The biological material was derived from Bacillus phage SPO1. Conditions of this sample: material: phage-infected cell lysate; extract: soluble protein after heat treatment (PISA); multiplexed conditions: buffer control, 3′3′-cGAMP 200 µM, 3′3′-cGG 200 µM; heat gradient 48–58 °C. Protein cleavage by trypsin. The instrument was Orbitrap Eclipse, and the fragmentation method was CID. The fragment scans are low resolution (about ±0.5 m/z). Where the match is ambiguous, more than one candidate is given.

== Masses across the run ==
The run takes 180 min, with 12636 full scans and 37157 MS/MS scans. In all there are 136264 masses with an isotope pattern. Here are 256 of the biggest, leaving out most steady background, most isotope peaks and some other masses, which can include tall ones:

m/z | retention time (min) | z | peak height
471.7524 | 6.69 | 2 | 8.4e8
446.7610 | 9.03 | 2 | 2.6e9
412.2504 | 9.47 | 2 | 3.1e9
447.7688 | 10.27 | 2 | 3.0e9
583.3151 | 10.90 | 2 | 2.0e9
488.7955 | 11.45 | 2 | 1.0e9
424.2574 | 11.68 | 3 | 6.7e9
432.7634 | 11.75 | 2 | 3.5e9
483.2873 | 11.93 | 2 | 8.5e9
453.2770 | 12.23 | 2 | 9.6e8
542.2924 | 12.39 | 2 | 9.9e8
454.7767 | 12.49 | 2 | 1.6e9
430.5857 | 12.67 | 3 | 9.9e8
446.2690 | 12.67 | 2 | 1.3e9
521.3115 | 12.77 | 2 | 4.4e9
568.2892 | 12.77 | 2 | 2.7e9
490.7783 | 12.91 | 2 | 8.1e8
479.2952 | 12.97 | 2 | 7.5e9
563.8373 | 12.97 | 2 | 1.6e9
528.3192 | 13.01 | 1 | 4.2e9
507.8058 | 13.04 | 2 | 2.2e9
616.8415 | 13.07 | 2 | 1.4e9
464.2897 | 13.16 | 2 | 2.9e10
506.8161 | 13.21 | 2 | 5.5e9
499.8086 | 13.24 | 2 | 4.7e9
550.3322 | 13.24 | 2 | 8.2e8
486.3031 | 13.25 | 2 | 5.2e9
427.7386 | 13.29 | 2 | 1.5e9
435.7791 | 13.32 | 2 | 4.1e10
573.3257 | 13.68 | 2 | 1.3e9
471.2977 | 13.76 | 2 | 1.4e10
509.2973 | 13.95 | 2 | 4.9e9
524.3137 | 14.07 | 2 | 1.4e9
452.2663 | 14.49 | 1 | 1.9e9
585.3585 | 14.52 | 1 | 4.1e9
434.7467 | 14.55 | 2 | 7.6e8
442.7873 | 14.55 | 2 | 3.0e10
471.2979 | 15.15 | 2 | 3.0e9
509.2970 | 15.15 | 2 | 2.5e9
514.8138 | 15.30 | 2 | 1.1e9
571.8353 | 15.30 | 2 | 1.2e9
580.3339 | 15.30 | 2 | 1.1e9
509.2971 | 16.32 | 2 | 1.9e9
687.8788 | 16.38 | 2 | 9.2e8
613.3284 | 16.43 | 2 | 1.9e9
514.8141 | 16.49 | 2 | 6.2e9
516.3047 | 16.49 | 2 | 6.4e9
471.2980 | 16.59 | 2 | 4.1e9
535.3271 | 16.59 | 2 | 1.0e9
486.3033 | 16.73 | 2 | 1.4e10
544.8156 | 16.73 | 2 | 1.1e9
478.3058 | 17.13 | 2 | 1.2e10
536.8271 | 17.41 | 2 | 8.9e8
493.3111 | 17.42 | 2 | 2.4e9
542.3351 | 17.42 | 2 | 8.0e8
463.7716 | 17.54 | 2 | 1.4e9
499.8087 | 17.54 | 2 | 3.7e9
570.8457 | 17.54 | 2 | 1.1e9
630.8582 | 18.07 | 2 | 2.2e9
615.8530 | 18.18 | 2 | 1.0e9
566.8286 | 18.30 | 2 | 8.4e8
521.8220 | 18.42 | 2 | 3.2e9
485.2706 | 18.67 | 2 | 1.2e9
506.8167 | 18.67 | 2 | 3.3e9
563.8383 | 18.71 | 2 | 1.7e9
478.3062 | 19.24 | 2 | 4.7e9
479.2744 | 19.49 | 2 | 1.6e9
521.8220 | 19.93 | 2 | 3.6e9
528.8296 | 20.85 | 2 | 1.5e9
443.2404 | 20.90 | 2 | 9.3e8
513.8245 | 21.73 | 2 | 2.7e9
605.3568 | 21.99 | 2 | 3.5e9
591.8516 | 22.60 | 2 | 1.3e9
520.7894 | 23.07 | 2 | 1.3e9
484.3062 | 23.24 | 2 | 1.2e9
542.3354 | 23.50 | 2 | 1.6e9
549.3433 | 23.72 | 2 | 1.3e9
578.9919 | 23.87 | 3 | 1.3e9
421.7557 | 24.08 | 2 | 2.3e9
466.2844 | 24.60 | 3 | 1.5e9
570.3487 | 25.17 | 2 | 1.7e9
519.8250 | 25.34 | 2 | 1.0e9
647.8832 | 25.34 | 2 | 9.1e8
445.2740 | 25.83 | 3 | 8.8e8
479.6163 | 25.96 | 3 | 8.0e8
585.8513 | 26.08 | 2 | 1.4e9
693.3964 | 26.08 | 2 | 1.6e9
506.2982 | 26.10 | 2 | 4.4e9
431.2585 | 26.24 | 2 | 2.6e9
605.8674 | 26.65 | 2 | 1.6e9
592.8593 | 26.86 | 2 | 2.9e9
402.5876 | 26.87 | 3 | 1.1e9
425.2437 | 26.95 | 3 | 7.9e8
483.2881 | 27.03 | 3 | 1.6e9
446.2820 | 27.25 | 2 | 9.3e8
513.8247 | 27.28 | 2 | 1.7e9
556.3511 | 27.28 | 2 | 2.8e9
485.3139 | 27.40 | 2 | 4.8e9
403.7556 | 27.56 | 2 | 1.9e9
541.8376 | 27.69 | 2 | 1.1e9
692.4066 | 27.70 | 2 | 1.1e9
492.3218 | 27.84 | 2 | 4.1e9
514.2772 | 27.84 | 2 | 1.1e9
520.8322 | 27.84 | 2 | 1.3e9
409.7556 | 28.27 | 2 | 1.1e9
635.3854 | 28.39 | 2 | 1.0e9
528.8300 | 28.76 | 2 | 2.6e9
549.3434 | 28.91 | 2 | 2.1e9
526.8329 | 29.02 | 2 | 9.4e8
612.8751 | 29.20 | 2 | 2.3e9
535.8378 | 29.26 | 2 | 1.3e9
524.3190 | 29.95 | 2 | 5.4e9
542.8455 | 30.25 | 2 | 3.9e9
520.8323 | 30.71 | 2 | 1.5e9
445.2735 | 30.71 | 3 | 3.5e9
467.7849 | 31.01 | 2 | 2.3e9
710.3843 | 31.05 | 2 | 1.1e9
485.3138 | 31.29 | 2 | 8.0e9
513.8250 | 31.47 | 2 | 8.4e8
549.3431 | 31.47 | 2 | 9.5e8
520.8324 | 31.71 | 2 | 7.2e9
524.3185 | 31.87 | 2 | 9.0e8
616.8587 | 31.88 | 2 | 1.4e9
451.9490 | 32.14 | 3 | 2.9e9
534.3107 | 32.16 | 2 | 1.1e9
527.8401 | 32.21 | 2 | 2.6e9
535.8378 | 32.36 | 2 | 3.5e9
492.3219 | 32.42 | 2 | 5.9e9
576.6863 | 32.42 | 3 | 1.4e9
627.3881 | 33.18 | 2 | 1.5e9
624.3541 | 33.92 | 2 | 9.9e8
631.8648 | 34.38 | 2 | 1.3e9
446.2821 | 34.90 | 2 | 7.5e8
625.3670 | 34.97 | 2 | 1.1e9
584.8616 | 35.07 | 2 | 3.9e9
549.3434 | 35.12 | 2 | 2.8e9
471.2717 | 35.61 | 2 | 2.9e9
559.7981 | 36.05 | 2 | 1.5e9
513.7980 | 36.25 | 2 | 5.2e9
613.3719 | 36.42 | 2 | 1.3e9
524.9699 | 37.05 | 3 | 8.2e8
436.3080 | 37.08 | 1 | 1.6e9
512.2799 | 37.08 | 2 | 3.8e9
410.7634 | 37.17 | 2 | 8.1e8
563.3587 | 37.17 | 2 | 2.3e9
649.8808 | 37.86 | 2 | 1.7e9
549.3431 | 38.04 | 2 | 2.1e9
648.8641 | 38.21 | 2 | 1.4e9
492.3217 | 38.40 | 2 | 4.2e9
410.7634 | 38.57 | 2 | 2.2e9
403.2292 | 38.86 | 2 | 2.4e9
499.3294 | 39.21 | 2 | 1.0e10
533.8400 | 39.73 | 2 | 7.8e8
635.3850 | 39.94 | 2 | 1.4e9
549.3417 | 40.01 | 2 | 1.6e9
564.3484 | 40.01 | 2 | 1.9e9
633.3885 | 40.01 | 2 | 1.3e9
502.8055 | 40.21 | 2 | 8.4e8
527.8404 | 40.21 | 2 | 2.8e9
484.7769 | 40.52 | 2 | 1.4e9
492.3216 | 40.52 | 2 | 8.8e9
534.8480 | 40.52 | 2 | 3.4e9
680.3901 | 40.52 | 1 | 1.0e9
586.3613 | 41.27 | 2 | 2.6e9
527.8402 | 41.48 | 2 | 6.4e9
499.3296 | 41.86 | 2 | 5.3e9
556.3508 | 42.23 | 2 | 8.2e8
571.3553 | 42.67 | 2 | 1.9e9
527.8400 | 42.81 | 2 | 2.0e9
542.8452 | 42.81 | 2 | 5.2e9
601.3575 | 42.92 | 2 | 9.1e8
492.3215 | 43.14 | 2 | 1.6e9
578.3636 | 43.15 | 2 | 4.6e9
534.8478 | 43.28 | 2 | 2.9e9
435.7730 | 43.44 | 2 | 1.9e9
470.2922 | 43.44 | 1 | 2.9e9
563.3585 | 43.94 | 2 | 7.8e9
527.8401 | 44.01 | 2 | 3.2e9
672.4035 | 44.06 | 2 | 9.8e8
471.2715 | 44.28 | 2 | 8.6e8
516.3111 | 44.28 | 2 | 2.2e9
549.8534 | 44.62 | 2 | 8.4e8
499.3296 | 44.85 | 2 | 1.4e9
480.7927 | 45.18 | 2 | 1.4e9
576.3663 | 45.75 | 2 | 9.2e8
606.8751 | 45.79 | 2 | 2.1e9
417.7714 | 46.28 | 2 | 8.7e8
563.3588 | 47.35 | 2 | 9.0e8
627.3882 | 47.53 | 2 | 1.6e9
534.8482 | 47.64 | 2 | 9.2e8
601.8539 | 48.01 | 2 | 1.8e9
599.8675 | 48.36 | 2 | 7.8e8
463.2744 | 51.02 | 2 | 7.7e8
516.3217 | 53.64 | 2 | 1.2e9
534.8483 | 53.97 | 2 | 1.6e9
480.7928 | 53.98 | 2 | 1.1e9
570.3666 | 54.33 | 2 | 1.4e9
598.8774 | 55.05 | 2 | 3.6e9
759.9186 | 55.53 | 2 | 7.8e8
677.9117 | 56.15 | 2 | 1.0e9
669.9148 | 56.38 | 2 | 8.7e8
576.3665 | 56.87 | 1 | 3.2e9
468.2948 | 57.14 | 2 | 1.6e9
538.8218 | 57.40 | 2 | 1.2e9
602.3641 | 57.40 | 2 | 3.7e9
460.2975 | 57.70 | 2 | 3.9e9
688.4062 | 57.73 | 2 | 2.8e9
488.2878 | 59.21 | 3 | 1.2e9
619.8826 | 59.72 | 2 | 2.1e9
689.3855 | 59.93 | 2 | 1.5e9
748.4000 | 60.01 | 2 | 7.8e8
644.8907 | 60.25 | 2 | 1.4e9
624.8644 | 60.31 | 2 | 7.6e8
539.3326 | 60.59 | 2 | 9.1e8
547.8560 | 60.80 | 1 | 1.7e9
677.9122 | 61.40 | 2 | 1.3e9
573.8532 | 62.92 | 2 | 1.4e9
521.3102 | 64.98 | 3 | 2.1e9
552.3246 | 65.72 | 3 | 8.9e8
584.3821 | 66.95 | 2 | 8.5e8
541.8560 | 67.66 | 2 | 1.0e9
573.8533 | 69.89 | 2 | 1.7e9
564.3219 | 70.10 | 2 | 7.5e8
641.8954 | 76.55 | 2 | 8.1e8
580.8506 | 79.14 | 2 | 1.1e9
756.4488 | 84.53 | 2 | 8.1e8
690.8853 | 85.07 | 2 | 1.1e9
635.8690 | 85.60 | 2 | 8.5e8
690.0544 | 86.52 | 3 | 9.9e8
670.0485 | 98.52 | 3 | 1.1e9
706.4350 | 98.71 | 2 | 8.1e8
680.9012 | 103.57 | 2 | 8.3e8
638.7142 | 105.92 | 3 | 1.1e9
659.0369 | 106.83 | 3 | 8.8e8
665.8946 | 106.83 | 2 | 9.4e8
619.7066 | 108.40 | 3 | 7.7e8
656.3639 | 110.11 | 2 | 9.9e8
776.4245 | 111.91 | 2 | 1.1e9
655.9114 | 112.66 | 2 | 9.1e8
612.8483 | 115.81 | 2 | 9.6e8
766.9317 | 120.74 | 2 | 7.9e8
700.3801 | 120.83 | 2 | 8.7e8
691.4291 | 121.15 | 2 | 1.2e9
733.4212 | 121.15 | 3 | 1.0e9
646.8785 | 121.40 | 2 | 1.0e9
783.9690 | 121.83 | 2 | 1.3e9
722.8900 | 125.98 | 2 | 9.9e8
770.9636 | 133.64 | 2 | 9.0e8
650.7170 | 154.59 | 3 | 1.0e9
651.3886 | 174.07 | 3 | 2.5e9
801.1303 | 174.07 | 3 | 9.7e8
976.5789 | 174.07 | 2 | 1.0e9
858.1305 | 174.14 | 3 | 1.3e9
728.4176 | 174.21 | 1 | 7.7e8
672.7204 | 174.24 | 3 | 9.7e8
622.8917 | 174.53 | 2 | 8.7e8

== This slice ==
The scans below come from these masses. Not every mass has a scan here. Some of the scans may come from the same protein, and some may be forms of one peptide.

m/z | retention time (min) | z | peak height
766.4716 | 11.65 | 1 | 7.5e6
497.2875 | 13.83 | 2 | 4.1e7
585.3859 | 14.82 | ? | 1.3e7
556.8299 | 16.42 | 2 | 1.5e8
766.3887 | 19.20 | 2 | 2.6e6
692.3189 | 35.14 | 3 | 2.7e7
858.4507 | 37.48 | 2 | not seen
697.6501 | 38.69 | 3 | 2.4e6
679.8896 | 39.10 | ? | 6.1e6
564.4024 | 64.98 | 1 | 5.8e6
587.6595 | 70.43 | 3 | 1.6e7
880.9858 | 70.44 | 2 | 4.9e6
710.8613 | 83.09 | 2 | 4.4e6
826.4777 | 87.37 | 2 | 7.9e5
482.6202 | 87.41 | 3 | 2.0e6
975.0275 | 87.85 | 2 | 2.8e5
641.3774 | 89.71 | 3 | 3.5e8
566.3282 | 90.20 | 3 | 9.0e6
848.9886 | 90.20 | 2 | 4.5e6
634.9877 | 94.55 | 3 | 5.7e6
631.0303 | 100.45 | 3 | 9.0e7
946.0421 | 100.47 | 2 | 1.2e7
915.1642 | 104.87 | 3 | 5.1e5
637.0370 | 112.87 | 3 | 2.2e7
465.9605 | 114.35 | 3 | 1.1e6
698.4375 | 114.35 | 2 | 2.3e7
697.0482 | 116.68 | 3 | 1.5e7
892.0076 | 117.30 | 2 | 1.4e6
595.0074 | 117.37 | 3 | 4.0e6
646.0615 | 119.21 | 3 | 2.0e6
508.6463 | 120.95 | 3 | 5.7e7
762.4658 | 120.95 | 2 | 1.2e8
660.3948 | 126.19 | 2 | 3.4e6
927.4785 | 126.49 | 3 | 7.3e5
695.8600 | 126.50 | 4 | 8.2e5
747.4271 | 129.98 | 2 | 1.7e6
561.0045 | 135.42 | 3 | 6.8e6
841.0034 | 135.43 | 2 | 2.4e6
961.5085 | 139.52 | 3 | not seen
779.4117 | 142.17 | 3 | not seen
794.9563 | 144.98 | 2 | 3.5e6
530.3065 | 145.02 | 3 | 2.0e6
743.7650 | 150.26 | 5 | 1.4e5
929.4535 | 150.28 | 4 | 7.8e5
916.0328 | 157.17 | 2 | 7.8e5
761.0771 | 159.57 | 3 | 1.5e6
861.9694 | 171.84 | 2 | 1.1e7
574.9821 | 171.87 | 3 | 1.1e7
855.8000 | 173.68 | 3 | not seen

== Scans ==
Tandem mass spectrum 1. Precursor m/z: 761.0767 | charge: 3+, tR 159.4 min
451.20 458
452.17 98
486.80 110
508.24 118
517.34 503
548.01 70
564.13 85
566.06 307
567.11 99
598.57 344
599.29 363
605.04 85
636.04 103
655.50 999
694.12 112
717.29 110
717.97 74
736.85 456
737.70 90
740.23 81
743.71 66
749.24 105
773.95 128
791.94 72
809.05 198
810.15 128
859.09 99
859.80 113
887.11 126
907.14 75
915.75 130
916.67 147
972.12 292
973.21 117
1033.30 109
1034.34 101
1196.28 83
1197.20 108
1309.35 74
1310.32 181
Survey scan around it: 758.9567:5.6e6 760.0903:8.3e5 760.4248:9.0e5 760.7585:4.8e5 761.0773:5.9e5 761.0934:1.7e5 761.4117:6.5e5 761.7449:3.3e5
Sequence: [TMTpro]-TLSELNAYIYDQDK[TMTpro] [almost certain, 99%]
From: Gp21.7 (21.7, B6V2S6)
Fragment annotation:
451.20 y_1+
566.06 y_2+
694.12 y_3+
809.05 y_4+
972.12 y_5+
486.80 y_5++
717.29 y_9++
773.95 y_10++
1033.30 b_7+
517.34 b_7++
1196.28 b_8+
599.29 b_8++
1309.35 b_9+
655.50 b_9++
736.85 b_10++
915.75 b_13++
548.01 y_2-H2O+
508.24 b_7-H2O++
452.17 y_1+ isotope
567.11 y_2+ isotope
810.15 y_4+ isotope
973.21 y_5+ isotope

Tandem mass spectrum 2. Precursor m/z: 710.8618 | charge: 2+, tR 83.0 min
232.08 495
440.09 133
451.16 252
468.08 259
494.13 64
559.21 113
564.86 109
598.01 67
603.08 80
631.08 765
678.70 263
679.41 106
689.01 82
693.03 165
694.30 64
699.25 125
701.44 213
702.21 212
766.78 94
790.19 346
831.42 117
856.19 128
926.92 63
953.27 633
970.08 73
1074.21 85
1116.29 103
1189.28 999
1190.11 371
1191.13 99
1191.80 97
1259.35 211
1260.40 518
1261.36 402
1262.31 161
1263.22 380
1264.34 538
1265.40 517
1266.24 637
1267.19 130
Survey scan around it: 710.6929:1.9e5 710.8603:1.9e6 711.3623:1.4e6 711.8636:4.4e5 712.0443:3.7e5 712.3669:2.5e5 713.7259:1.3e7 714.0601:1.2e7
Sequence: [TMTpro]-YYPQAFDGR [almost certain, 99%]
From: Gp21.7 (21.7, B6V2S6)
Fragment annotation:
232.08 y_2+
494.13 y_4+
564.86 y_5+
693.03 y_6+
790.19 y_7+
953.27 y_8+
468.08 b_1+
631.08 b_2+
856.19 b_4+
1074.21 b_6+
1189.28 b_7+
440.09 a_1+
603.08 a_2+
701.44 precursor-H2O++
1190.11 b_7+ isotope

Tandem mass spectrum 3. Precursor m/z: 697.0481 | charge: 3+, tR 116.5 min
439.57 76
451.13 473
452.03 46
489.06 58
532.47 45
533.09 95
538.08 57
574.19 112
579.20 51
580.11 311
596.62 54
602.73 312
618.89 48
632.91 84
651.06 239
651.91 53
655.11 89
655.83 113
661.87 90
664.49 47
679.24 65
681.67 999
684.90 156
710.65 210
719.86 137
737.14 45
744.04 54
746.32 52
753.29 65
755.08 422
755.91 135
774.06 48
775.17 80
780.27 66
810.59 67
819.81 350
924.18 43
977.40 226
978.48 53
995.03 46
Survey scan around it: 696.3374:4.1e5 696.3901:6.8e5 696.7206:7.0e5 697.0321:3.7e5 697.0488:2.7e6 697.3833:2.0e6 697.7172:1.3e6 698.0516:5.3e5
Sequence: [TMTpro]-ELM[Oxidation]LAVSTGSEAEK[TMTpro] [highly likely, 90%]
Fragment annotation:
451.13 y_1+
580.11 y_2+
780.27 y_4+
977.40 b_6+
533.09 b_7++
655.83 b_10++
719.86 b_11++
755.08 b_12++
819.81 b_13++
632.91 y_10-H2O++
574.19 b_8-H2O++
602.73 b_9-H2O++
710.65 b_11-H2O++
746.32 b_12-H2O++
452.03 y_1+ isotope
978.48 b_6+ isotope

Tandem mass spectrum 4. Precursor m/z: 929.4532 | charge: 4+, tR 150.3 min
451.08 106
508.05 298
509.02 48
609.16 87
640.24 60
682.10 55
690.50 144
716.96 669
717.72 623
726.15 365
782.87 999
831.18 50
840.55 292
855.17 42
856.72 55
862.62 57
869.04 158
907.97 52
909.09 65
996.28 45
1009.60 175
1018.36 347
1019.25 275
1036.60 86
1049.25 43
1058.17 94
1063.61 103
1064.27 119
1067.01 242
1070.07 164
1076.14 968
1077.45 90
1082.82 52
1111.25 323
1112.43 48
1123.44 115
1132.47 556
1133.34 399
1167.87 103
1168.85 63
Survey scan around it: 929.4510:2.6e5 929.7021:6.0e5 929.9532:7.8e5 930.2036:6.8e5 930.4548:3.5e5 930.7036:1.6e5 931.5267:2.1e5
Sequence: [TMTpro]-FEEQASDPATAIDPNDPAYIM[Oxidation]YTSGTTGK[TMTpro] [highly likely, 90%]
Fragment annotation:
451.08 y_1+
508.05 y_2+
609.16 y_3+
855.17 y_13++
1018.36 y_16++
1076.14 y_17++
1132.47 y_18++
1167.87 y_19++
909.09 b_5+
996.28 b_6+
1111.25 b_7+
726.15 b_11++
782.87 b_12++
1067.01 y_17-H2O++
1123.44 y_18-H2O++
682.10 a_3+
509.02 y_2+ isotope
1112.43 b_7+ isotope

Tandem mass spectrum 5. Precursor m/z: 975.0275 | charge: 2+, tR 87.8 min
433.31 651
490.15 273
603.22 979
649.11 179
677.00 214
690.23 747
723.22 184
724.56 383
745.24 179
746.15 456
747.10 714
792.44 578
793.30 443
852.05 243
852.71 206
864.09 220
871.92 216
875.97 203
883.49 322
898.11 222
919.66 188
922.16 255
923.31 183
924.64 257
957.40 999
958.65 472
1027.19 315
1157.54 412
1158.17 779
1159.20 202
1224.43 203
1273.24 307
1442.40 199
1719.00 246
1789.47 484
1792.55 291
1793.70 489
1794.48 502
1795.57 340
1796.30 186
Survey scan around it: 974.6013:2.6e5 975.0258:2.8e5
Sequence: [TMTpro]-ATSIDAYAETNGK[TMTpro] [more likely than not, 65%]
Fragment annotation:
723.22 y_4+
852.71 y_5+
1157.54 y_8+
792.44 b_5+
433.31 y_1-H2O+
490.15 y_2-H2O+

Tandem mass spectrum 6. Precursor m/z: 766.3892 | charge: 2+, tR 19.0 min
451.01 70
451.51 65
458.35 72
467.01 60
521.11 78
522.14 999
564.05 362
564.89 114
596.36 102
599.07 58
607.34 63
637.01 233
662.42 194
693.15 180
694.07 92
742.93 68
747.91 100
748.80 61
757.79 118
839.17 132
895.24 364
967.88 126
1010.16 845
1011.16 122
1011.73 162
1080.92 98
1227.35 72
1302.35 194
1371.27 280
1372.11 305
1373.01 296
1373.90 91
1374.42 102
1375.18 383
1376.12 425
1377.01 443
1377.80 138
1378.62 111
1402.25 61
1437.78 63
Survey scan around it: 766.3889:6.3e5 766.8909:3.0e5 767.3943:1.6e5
Sequence: [TMTpro]-GSDESDDAK[TMTpro] [almost certain, 98%]
Fragment annotation:
451.01 y_1+
522.14 y_2+
637.01 y_3+
839.17 y_5+
564.05 b_3+
693.15 b_4+
895.24 b_6+
1010.16 b_7+
564.89 b_3+ isotope
694.07 b_4+ isotope
1011.16 b_7+ isotope

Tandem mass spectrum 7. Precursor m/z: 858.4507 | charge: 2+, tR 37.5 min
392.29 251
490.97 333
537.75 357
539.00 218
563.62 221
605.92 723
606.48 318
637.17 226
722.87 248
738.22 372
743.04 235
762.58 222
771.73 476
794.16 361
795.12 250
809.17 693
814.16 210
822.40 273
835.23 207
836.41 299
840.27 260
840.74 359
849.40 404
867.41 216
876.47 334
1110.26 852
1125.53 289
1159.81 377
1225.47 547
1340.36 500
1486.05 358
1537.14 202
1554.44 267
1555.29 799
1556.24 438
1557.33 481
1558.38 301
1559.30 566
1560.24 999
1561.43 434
Sequence: [TMTpro]-ADDNEETVSK[TMTpro] [almost certain, 99%]
Fragment annotation:
637.17 y_3+
738.22 y_4+
867.41 y_5+
1110.26 y_7+
1225.47 y_8+
1340.36 y_9+
490.97 b_2+
605.92 b_3+
849.40 precursor-H2O++

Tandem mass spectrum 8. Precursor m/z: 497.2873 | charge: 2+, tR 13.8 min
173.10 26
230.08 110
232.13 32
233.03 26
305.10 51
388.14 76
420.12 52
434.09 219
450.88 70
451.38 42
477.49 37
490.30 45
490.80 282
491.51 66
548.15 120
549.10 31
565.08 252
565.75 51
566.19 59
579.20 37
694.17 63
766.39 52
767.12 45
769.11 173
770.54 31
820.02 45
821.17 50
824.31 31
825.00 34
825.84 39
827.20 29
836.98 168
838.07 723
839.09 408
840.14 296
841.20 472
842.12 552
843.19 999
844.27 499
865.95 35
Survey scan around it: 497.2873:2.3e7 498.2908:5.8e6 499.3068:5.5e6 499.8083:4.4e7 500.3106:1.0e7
Sequence: unknown

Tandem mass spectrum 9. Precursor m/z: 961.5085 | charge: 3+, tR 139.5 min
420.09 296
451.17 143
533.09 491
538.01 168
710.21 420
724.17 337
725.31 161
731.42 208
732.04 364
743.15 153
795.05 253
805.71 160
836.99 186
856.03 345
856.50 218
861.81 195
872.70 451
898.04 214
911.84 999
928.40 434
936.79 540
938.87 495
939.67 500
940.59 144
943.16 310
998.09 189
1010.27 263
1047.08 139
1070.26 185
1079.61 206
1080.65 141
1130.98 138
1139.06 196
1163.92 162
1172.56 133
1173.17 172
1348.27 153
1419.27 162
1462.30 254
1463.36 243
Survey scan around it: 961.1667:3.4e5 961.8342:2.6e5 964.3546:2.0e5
Sequence: no reliable match

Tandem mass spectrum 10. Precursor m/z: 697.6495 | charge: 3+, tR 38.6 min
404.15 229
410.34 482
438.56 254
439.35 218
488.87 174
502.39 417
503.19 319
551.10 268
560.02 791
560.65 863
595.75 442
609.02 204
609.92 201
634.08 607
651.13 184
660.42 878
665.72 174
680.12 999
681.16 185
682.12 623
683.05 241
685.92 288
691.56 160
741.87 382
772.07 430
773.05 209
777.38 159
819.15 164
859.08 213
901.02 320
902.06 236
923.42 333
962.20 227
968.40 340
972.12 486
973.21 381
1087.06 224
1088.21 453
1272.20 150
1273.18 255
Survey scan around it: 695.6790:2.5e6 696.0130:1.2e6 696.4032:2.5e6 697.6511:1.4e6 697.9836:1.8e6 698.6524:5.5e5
Sequence: [TMTpro]-YVDHGQDAEYAM[Dioxidation]EAR [highly likely, 90%]
Fragment annotation:
609.02 y_5+
772.07 y_6+
901.02 y_7+
972.12 y_8+
1087.06 y_9+
1272.20 y_11+
682.12 b_3+
819.15 b_4+
410.34 b_4++
438.56 b_5++
502.39 b_6++
560.65 b_7++
595.75 b_8++
660.42 b_9++
741.87 b_10++
777.38 b_11++
859.08 b_12++
923.42 b_13++
551.10 b_7-H2O++
651.13 b_9-H2O++
691.56 precursor-H2O+++
683.05 b_3+ isotope
773.05 y_6+ isotope
902.06 y_7+ isotope
973.21 y_8+ isotope

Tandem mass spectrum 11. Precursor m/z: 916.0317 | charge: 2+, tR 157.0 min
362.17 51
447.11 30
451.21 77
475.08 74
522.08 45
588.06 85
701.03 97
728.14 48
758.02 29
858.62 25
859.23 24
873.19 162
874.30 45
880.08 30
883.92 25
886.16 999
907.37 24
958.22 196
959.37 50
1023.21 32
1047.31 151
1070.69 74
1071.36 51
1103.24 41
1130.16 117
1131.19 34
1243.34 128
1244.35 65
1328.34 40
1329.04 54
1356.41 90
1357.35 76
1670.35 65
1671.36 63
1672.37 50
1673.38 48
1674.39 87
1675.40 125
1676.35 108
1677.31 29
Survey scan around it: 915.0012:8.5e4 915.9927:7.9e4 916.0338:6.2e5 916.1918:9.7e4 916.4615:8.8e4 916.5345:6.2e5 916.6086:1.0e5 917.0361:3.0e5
Sequence: [TMTpro]-GIILGDTEVNQVLR [almost certain, 99%]
Fragment annotation:
728.14 y_6+
958.22 y_8+
1130.16 y_10+
1243.34 y_11+
1356.41 y_12+
475.08 b_2+
588.06 b_3+
701.03 b_4+
873.19 b_6+
1103.24 b_8+
447.11 a_2+
874.30 b_6+ isotope
959.37 y_8+ isotope
1131.19 y_10+ isotope
1244.35 y_11+ isotope
1357.35 y_12+ isotope

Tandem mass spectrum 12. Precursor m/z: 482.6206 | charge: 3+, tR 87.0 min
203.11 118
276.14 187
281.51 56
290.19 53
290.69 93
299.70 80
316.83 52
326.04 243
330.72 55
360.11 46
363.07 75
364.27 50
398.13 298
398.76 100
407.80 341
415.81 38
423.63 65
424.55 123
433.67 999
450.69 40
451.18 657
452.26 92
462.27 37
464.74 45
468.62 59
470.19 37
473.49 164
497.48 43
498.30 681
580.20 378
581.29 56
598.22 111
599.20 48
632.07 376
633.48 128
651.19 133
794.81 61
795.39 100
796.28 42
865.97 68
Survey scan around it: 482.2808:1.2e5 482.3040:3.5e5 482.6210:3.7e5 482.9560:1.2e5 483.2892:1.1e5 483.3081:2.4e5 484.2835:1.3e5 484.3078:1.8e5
Sequence: [TMTpro]-DIVYAEK[TMTpro] [more likely than not, 75%]
Fragment annotation:
451.18 y_1+
580.20 y_2+
290.69 y_2++
651.19 y_3+
326.04 y_3++
407.80 y_4++
632.07 b_3+
795.39 b_4+
398.13 b_4++
433.67 b_5++
498.30 b_6++
424.55 b_5-H2O++
452.26 y_1+ isotope
581.29 y_2+ isotope

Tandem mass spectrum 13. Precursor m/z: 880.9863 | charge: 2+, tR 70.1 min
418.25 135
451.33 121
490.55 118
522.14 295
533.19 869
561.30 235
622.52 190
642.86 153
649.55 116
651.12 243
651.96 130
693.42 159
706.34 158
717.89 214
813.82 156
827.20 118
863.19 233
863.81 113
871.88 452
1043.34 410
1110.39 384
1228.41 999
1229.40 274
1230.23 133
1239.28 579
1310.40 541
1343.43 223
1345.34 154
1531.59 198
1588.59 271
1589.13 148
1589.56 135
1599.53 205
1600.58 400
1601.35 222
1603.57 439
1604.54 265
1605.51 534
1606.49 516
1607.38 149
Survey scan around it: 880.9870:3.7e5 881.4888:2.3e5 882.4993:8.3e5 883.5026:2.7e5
Sequence: [TMTpro]-LDGQTQYEAK[TMTpro] [almost certain, 99%]
Fragment annotation:
522.14 y_2+
651.12 y_3+
1043.34 y_6+
1228.41 y_8+
1343.43 y_9+
418.25 b_1+
533.19 b_2+
1110.39 b_7+
1239.28 b_8+
1310.40 b_9+
871.88 precursor-H2O++
651.96 y_3+ isotope
1229.40 y_8+ isotope

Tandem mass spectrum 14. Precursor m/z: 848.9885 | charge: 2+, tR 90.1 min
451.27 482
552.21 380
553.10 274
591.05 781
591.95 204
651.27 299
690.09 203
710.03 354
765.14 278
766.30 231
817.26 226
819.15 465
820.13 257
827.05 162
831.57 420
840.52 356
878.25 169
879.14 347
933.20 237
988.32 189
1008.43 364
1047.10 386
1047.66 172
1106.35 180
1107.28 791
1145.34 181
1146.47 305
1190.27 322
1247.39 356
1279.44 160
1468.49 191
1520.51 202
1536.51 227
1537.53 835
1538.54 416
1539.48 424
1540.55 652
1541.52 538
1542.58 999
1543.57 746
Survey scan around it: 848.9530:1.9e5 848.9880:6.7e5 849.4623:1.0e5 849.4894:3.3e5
Sequence: [TMTpro]-NGDVELNVTK[TMTpro] [almost certain, 99%]
Fragment annotation:
451.27 y_1+
552.21 y_2+
651.27 y_3+
765.14 y_4+
878.25 y_5+
1106.35 y_7+
591.05 b_3+
690.09 b_4+
819.15 b_5+
1145.34 b_8+
591.95 b_3+ isotope
820.13 b_5+ isotope

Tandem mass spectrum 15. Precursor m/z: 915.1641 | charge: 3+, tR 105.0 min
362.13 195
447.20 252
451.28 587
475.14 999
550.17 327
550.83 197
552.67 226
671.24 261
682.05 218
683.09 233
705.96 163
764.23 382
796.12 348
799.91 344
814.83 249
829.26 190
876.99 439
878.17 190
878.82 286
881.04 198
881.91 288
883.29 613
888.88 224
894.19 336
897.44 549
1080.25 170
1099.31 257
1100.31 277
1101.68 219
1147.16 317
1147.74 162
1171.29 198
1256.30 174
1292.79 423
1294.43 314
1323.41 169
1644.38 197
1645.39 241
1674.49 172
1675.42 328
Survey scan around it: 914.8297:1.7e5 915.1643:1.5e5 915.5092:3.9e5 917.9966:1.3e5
Sequence: [TMTpro]-EAEENPELVQEAPHTTIVK[TMTpro] via the M+1 peak [about even, 50%]
Fragment annotation:
451.28 y_1+
550.17 y_2+
764.23 y_4+
1099.31 y_7+
876.99 b_5+
878.17 b_5+ isotope

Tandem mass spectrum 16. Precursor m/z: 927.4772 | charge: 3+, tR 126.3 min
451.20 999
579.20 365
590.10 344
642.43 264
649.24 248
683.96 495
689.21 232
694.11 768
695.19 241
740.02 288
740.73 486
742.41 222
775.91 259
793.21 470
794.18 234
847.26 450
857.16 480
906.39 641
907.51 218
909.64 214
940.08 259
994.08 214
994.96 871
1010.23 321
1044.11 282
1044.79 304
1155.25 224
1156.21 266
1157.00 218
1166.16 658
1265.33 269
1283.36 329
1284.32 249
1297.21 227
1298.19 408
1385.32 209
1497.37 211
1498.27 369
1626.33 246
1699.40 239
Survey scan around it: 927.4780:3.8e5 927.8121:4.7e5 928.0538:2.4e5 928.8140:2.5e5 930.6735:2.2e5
Sequence: [TMTpro]-DVQSLYTDASIQSQM[Oxidation]VDQK[TMTpro] [almost certain, 99%]
Fragment annotation:
451.20 y_1+
579.20 y_2+
694.11 y_3+
793.21 y_4+
940.08 y_5+
1155.25 y_7+
1283.36 y_8+
642.43 y_8++
742.41 y_10++
847.26 b_5+
1010.23 b_6+
1297.21 b_9+
649.24 b_9++
1497.37 b_11+
857.16 b_13++
994.96 b_15++
1044.11 b_16++
1265.33 y_8-H2O+
740.02 b_11-H2O++
1156.21 b_18-H2O++
695.19 y_3+ isotope
794.18 y_4+ isotope
1284.32 y_8+ isotope

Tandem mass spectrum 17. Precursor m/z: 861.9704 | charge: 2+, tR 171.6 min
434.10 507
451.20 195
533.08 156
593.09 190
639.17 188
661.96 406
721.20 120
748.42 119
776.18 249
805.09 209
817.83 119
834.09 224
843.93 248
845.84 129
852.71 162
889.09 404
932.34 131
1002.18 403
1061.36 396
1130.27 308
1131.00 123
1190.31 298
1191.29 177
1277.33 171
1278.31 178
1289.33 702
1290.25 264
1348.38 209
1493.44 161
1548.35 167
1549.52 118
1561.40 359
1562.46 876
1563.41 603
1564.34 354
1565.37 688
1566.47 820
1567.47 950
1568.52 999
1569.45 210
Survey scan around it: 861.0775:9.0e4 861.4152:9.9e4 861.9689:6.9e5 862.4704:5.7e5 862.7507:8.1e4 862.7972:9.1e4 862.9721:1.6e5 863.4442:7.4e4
Sequence: [TMTpro]-EVENLLQFAAER [almost certain, 99%]
Fragment annotation:
593.09 y_5+
721.20 y_6+
834.09 y_7+
1061.36 y_9+
1190.31 y_10+
1289.33 y_11+
434.10 b_1+
533.08 b_2+
661.96 b_3+
776.18 b_4+
889.09 b_5+
1002.18 b_6+
1130.27 b_7+
1277.33 b_8+
1348.38 b_9+
1548.35 b_11+
852.71 precursor-H2O++
1191.29 y_10+ isotope
1290.25 y_11+ isotope
1549.52 b_11+ isotope

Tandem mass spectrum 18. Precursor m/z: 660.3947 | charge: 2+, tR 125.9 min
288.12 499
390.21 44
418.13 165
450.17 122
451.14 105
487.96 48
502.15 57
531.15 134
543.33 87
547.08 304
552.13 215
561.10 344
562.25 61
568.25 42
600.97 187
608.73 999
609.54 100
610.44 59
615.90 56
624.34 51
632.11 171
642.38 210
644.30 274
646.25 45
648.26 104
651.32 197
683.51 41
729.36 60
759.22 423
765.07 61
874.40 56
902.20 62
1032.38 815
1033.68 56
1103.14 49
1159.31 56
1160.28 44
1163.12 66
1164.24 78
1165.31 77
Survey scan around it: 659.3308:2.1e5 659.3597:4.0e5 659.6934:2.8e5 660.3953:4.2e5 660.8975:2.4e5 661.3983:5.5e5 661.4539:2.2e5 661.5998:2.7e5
Sequence: [TMTpro]-LLIDGTDIR [about even, 60%]
Fragment annotation:
288.12 y_2+
561.10 y_5+
902.20 y_8+
418.13 b_1+
531.15 b_2+
644.30 b_3+
759.22 b_4+
1032.38 b_7+
390.21 a_1+
651.32 precursor-H2O++
562.25 y_5+ isotope

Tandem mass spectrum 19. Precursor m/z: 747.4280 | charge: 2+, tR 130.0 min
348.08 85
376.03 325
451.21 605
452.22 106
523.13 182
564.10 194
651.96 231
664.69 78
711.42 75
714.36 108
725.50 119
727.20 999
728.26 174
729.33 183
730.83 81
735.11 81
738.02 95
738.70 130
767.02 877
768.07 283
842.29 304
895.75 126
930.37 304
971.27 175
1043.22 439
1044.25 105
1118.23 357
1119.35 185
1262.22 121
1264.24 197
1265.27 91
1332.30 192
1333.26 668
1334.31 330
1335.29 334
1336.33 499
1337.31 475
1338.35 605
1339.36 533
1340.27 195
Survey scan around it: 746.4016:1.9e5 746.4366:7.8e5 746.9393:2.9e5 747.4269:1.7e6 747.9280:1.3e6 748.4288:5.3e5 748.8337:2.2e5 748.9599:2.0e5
Sequence: [TMTpro]-PYSDYIK[TMTpro] [less likely, 35%]; else [TMTpro]-AFEDYLK[TMTpro] [less likely, 20%]
More than one peptide fits the precursor and some of the fragments.
Fragment annotation (top candidate):
451.21 y_1+
564.10 y_2+
727.20 y_3+
842.29 y_4+
651.96 b_3+
767.02 b_4+
930.37 b_5+
1043.22 b_6+
738.02 precursor-H2O++
452.22 y_1+ isotope
728.26 y_3+ isotope
768.07 b_4+ isotope
1044.25 b_6+ isotope

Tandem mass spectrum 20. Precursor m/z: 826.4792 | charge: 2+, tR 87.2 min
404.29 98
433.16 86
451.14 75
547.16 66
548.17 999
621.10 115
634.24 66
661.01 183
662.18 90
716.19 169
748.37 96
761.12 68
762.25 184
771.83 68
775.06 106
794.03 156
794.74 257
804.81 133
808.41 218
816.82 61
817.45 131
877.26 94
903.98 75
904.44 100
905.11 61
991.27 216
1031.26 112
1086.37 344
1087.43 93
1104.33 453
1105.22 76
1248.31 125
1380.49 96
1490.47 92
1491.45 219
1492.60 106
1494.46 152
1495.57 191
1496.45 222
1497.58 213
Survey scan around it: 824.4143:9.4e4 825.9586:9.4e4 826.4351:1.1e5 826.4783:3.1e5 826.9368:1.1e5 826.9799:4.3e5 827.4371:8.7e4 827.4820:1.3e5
Sequence: [TMTpro]-QDNIESLPK[TMTpro] [almost certain, 99%]
Fragment annotation:
451.14 y_1+
661.01 y_3+
748.37 y_4+
877.26 y_5+
775.06 b_4+
904.44 b_5+
991.27 b_6+
1086.37 b_7-H2O+
634.24 a_3+
433.16 b_1+ or y_1-H2O+
548.17 y_2+ or b_2+
1104.33 y_7+ or b_7+
817.45 precursor-H2O++
1087.43 b_7-H2O+ isotope

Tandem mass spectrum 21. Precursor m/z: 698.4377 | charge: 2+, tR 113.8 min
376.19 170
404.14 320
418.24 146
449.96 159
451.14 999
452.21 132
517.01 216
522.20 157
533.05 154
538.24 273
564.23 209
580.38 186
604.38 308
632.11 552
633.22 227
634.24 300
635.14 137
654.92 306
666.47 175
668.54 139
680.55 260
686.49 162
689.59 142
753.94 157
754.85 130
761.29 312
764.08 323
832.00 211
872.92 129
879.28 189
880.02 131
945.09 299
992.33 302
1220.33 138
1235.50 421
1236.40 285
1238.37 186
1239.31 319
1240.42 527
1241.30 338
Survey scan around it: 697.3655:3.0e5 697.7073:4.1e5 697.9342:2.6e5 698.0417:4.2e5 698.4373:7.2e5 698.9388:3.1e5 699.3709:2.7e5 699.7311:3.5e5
Sequence: [TMTpro]-VIDEALK[TMTpro] [almost certain, 99%]
Fragment annotation:
451.14 y_1+
564.23 y_2+
764.08 y_4+
879.28 y_5+
992.33 y_6+
404.14 b_1+
517.01 b_2+
632.11 b_3+
761.29 b_4+
832.00 b_5+
945.09 b_6+
376.19 a_1+
604.38 a_3+
452.21 y_1+ isotope
633.22 b_3+ isotope

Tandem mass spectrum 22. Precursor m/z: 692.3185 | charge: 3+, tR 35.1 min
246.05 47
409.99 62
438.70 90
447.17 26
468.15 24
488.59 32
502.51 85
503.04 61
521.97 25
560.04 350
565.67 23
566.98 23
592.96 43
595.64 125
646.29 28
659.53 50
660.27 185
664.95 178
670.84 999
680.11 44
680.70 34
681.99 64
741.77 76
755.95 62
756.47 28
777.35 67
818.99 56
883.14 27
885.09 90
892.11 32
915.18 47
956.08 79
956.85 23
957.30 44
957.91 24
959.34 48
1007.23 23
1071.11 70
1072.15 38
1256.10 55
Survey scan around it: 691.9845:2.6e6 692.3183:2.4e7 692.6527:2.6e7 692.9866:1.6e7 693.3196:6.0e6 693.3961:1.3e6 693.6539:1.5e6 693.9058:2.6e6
Relative to scan 10, the neutral mass is about 15.99 Da lighter. Shared peaks include scan 10's b_4+, b_4++, b_5++, b_6++, b_8++, b_9++, b_10++ and b_11++. Moved by the same mass, divided by the ion's charge: scan 10's b_13++ to 915.18, y_5+ to 592.96, y_6+ to 755.95, y_7+ to 885.09, y_8+ to 956.08.
Sequence: [TMTpro]-YVDHGQDAEYAM[Oxidation]EAR [almost certain, 99%]
Fragment annotation:
246.05 y_2+
521.97 y_4+
592.96 y_5+
755.95 y_6+
885.09 y_7+
956.08 y_8+
1071.11 y_9+
1256.10 y_11+
468.15 b_1+
566.98 b_2+
681.99 b_3+
818.99 b_4+
409.99 b_4++
438.70 b_5++
502.51 b_6++
560.04 b_7++
595.64 b_8++
660.27 b_9++
741.77 b_10++
777.35 b_11++
915.18 b_13++
664.95 b_3-NH3+
1072.15 y_9+ isotope

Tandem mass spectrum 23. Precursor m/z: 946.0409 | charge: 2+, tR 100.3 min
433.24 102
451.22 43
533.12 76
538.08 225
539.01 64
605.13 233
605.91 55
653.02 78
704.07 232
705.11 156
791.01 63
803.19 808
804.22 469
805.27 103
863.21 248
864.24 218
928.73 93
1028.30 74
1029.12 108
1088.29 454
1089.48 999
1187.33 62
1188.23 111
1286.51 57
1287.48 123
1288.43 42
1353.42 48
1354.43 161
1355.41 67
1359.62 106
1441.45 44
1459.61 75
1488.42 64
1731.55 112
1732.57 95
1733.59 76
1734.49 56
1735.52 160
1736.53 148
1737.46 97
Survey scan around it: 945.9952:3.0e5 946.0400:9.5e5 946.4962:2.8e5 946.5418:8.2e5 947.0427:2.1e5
Sequence: [TMTpro]-QGDVVPQPLDSK[TMTpro] [almost certain, 99%]
Fragment annotation:
451.22 y_1+
538.08 y_2+
653.02 y_3+
863.21 y_5+
1088.29 y_7+
1187.33 y_8+
1286.51 y_9+
605.13 b_3+
704.07 b_4+
803.19 b_5+
1028.30 b_7+
1353.42 b_10+
1441.45 y_11-NH3+
433.24 b_1+ or y_1-H2O+
539.01 y_2+ isotope
804.22 b_5+ isotope

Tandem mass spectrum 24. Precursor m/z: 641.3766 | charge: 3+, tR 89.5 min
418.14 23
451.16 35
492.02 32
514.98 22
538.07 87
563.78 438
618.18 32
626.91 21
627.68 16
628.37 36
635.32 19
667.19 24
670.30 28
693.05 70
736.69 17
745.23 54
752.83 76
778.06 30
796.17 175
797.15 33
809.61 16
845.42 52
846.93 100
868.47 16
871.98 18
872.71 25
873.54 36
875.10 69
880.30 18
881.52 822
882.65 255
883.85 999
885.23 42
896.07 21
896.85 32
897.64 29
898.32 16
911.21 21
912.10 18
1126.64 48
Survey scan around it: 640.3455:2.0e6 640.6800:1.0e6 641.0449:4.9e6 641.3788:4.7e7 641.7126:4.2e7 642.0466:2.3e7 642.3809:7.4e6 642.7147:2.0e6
Sequence: [Acetyl]-NK[TMTpro]TK[TMTpro]M[Oxidation]DSK[TMTpro] [less likely, 35%]
Fragment annotation:
451.16 y_1+
538.07 y_2+
883.85 y_7++
693.05 b_6++

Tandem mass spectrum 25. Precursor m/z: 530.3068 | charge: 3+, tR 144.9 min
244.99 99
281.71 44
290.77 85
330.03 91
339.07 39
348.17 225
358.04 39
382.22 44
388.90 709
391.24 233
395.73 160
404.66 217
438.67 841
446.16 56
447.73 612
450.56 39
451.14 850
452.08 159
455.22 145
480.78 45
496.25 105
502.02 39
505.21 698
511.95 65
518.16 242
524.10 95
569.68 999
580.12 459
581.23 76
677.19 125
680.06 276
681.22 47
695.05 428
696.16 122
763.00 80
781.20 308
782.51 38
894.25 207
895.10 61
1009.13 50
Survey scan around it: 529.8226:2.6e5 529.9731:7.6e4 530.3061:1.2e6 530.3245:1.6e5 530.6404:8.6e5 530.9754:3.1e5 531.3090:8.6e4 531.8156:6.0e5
Sequence: [TMTpro]-DLFTLDEK[TMTpro] [almost certain, 99%]
Fragment annotation:
451.14 y_1+
580.12 y_2+
290.77 y_2++
695.05 y_3+
348.17 y_3++
404.66 y_4++
455.22 y_5++
680.06 b_3+
781.20 b_4+
391.24 b_4++
894.25 b_5+
447.73 b_5++
505.21 b_6++
569.68 b_7++
677.19 y_3-H2O+
395.73 y_4-H2O++
446.16 y_5-H2O++
382.22 b_4-H2O++
438.67 b_5-H2O++
496.25 b_6-H2O++
524.10 precursor-H2O+++
452.08 y_1+ isotope
581.23 y_2+ isotope
681.22 b_3+ isotope
696.16 y_3+ isotope
895.10 b_5+ isotope

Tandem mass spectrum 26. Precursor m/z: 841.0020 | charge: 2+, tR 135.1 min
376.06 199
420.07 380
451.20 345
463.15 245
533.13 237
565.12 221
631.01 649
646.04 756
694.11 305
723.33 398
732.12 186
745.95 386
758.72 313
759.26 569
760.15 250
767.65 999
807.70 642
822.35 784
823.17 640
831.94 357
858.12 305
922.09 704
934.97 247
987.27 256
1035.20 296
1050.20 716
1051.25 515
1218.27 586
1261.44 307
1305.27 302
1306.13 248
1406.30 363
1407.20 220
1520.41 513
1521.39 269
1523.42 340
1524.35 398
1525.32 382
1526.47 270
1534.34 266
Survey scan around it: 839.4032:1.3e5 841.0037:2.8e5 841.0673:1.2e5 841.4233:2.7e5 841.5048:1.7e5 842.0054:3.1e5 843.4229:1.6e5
Sequence: [TMTpro]-DLLIVEENK[TMTpro] [almost certain, 99%]
Fragment annotation:
451.20 y_1+
565.12 y_2+
694.11 y_3+
823.17 y_4+
922.09 y_5+
1035.20 y_6+
1261.44 y_8+
631.01 y_8++
420.07 b_1+
533.13 b_2+
646.04 b_3+
759.26 b_4+
858.12 b_5+
987.27 b_6+
831.94 precursor-H2O++
760.15 b_4+ isotope

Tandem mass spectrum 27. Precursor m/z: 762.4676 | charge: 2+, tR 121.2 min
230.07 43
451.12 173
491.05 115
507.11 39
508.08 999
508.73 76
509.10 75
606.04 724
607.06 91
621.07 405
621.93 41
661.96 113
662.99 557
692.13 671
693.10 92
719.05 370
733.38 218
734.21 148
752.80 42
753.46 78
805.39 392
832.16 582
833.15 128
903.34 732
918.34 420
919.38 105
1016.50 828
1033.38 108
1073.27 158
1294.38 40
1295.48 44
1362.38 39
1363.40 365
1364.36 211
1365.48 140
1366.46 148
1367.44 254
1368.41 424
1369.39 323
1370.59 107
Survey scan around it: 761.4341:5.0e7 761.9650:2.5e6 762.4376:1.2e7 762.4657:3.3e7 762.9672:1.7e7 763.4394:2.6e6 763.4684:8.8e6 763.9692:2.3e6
Sequence: [TMTpro]-GEDIIAIGK[TMTpro] [almost certain, 99%]
Fragment annotation:
451.12 y_1+
508.08 y_2+
621.07 y_3+
692.13 y_4+
805.39 y_5+
918.34 y_6+
1033.38 y_7+
491.05 b_2+
606.04 b_3+
719.05 b_4+
832.16 b_5+
903.34 b_6+
1016.50 b_7+
1073.27 b_8+
753.46 precursor-H2O++
607.06 b_3+ isotope
621.93 y_3+ isotope
693.10 y_4+ isotope
833.15 b_5+ isotope
919.38 y_6+ isotope

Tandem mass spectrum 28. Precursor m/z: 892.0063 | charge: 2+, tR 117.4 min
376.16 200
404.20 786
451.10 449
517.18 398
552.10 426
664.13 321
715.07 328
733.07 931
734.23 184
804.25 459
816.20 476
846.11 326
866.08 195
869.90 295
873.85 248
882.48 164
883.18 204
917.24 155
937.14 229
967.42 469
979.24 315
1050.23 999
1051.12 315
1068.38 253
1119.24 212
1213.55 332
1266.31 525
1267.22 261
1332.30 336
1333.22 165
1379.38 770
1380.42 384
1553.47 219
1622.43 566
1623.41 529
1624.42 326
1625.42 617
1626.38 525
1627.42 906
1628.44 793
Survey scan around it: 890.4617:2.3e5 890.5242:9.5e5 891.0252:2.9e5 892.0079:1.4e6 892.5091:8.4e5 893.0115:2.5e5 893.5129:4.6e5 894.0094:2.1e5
Sequence: [TMTpro]-VITDAYTYTK[TMTpro] [almost certain, 99%]
Fragment annotation:
451.10 y_1+
552.10 y_2+
715.07 y_3+
816.20 y_4+
979.24 y_5+
1050.23 y_6+
1266.31 y_8+
1379.38 y_9+
404.20 b_1+
517.18 b_2+
733.07 b_4+
804.25 b_5+
967.42 b_6+
1068.38 b_7+
1332.30 b_9+
376.16 a_1+
734.23 b_4+ isotope
1051.12 y_6+ isotope
1267.22 y_8+ isotope
1333.22 b_9+ isotope
1380.42 y_9+ isotope

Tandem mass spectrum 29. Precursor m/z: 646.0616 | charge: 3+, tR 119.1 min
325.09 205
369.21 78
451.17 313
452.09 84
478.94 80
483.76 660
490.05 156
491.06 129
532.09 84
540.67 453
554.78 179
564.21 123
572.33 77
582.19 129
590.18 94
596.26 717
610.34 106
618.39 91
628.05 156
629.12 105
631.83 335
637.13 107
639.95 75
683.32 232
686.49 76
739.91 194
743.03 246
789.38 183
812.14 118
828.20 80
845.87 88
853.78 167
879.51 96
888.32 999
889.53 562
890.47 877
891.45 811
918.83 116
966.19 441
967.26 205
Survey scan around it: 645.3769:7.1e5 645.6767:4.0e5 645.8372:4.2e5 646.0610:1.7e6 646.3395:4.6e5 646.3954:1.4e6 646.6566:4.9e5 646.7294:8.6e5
Sequence: [TMTpro]-K[TMTpro]LEEAGEIVIAR [highly likely, 90%]
Fragment annotation:
369.21 b_1++
554.78 b_4++
739.91 b_8++
789.38 b_9++
845.87 b_10++
683.32 b_7++ or y_6-NH3+

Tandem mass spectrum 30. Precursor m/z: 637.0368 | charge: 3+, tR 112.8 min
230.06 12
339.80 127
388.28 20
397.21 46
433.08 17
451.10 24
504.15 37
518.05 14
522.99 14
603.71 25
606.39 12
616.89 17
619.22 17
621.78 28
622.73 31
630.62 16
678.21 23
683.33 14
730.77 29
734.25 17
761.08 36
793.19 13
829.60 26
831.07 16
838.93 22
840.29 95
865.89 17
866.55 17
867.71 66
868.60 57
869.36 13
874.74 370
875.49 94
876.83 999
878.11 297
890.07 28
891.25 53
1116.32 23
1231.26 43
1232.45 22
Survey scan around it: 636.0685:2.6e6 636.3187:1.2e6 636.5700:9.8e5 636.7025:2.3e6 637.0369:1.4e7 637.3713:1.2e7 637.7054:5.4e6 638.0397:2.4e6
Sequence: [TMTpro]-GAAEQILEDAK[TMTpro]R [almost certain, 99%]
Fragment annotation:
678.21 y_3+
397.21 y_4++
433.08 b_2+
504.15 b_3+
761.08 b_5+
1116.32 b_8+
1231.26 b_9+
867.71 b_11++
339.80 y_3++ or y_6-H2O+++
1232.45 b_9+ isotope

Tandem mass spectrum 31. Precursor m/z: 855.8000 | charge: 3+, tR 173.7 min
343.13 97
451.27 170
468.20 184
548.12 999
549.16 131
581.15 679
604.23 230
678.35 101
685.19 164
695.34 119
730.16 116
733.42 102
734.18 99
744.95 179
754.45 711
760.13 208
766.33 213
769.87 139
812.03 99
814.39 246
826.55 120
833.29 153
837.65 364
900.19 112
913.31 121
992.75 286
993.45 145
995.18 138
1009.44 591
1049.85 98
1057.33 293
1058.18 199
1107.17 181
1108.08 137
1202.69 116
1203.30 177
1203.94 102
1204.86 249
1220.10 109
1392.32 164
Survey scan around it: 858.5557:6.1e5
Sequence: [TMTpro]-YIPGDGAEIGDFLVEHPK[TMTpro] [almost certain, 99%]
Fragment annotation:
451.27 y_1+
548.12 y_2+
685.19 y_3+
343.13 y_3++
814.39 y_4+
913.31 y_5+
730.16 y_10++
992.75 y_16++
1049.85 y_17++
468.20 b_1+
581.15 b_2+
678.35 b_3+
1107.17 b_8+
1392.32 b_11+
826.55 b_13++
1009.44 b_16++
549.16 y_2+ isotope
1108.08 b_8+ isotope

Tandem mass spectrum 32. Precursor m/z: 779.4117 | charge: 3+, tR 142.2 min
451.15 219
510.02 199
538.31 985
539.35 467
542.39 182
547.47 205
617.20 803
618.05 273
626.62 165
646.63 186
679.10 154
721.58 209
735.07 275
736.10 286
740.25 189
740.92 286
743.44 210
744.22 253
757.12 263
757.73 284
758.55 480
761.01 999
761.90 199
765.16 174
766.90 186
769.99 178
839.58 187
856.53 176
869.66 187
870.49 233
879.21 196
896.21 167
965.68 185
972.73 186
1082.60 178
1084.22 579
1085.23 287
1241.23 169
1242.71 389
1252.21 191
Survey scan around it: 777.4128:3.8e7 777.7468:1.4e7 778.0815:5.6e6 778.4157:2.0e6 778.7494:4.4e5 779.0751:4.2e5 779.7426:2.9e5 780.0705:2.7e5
Sequence: [TMTpro]-SDEVTGTVSAPIYLSTAYR via the M+2 peak [about even, 50%]
Fragment annotation:
510.02 y_4+
542.39 y_9++
721.58 y_13++
626.62 b_10++
869.66 b_14++
617.20 b_10-H2O++

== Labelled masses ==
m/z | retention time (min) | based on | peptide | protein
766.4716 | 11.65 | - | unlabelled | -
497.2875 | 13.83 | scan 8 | unlabelled | -
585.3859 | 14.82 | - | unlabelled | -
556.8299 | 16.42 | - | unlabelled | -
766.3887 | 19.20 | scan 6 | [TMTpro]-GSDESDDAK[TMTpro] | -
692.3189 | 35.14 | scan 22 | [TMTpro]-YVDHGQDAEYAM[Oxidation]EAR | -
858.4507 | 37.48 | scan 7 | [TMTpro]-ADDNEETVSK[TMTpro] | -
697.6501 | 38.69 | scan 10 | [TMTpro]-YVDHGQDAEYAM[Dioxidation]EAR | -
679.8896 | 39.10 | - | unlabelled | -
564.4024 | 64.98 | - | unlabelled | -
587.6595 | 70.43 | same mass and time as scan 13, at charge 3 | [TMTpro]-LDGQTQYEAK[TMTpro] | -
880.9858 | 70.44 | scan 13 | [TMTpro]-LDGQTQYEAK[TMTpro] | -
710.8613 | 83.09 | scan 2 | [TMTpro]-YYPQAFDGR | Gp21.7 (B6V2S6)
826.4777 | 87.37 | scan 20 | [TMTpro]-QDNIESLPK[TMTpro] | -
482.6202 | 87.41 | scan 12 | [TMTpro]-DIVYAEK[TMTpro] (uncertain) | -
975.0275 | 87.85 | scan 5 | [TMTpro]-ATSIDAYAETNGK[TMTpro] (uncertain) | -
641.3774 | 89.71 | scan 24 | [Acetyl]-NK[TMTpro]TK[TMTpro]M[Oxidation]DSK[TMTpro] (only a guess) | -
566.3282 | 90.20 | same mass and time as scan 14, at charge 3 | [TMTpro]-NGDVELNVTK[TMTpro] | -
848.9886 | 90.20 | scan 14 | [TMTpro]-NGDVELNVTK[TMTpro] | -
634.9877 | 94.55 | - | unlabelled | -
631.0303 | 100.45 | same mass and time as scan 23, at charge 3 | [TMTpro]-QGDVVPQPLDSK[TMTpro] | -
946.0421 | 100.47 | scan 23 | [TMTpro]-QGDVVPQPLDSK[TMTpro] | -
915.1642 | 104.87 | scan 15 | [TMTpro]-EAEENPELVQEAPHTTIVK[TMTpro] via the M+1 peak (only a guess) | -
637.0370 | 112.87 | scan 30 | [TMTpro]-GAAEQILEDAK[TMTpro]R | -
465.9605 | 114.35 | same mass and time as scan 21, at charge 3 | [TMTpro]-VIDEALK[TMTpro] | -
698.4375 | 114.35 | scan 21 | [TMTpro]-VIDEALK[TMTpro] | -
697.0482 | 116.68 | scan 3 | [TMTpro]-ELM[Oxidation]LAVSTGSEAEK[TMTpro] | -
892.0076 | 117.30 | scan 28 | [TMTpro]-VITDAYTYTK[TMTpro] | -
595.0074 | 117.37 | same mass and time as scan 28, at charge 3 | [TMTpro]-VITDAYTYTK[TMTpro] | -
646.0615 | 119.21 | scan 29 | [TMTpro]-K[TMTpro]LEEAGEIVIAR | -
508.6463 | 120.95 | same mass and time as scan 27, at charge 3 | [TMTpro]-GEDIIAIGK[TMTpro] | -
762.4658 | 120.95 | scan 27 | [TMTpro]-GEDIIAIGK[TMTpro] | -
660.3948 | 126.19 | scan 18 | [TMTpro]-LLIDGTDIR (uncertain) | -
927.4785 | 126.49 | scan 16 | [TMTpro]-DVQSLYTDASIQSQM[Oxidation]VDQK[TMTpro] | -
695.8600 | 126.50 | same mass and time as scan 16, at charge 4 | [TMTpro]-DVQSLYTDASIQSQM[Oxidation]VDQK[TMTpro] | -
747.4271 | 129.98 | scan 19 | [TMTpro]-PYSDYIK[TMTpro] (only a guess) | -
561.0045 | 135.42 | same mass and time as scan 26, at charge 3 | [TMTpro]-DLLIVEENK[TMTpro] | -
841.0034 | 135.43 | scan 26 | [TMTpro]-DLLIVEENK[TMTpro] | -
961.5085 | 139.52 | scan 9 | unlabelled | -
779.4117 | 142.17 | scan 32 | [TMTpro]-SDEVTGTVSAPIYLSTAYR via the M+2 peak (only a guess) | -
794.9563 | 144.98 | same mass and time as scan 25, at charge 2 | [TMTpro]-DLFTLDEK[TMTpro] | -
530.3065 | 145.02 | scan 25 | [TMTpro]-DLFTLDEK[TMTpro] | -
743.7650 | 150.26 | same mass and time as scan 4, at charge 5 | [TMTpro]-FEEQASDPATAIDPNDPAYIM[Oxidation]YTSGTTGK[TMTpro] | -
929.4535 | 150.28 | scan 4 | [TMTpro]-FEEQASDPATAIDPNDPAYIM[Oxidation]YTSGTTGK[TMTpro] | -
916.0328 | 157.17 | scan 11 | [TMTpro]-GIILGDTEVNQVLR | -
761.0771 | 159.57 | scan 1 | [TMTpro]-TLSELNAYIYDQDK[TMTpro] | Gp21.7 (B6V2S6)
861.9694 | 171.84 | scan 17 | [TMTpro]-EVENLLQFAAER | -
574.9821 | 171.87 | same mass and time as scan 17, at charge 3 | [TMTpro]-EVENLLQFAAER | -
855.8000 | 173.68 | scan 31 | [TMTpro]-YIPGDGAEIGDFLVEHPK[TMTpro] | -

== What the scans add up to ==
- Scans 1 and 2: 2 peptides of Gp21.7 (21.7, B6V2S6). These scans cover residues 47-55 and 63-76 of its 102 residues.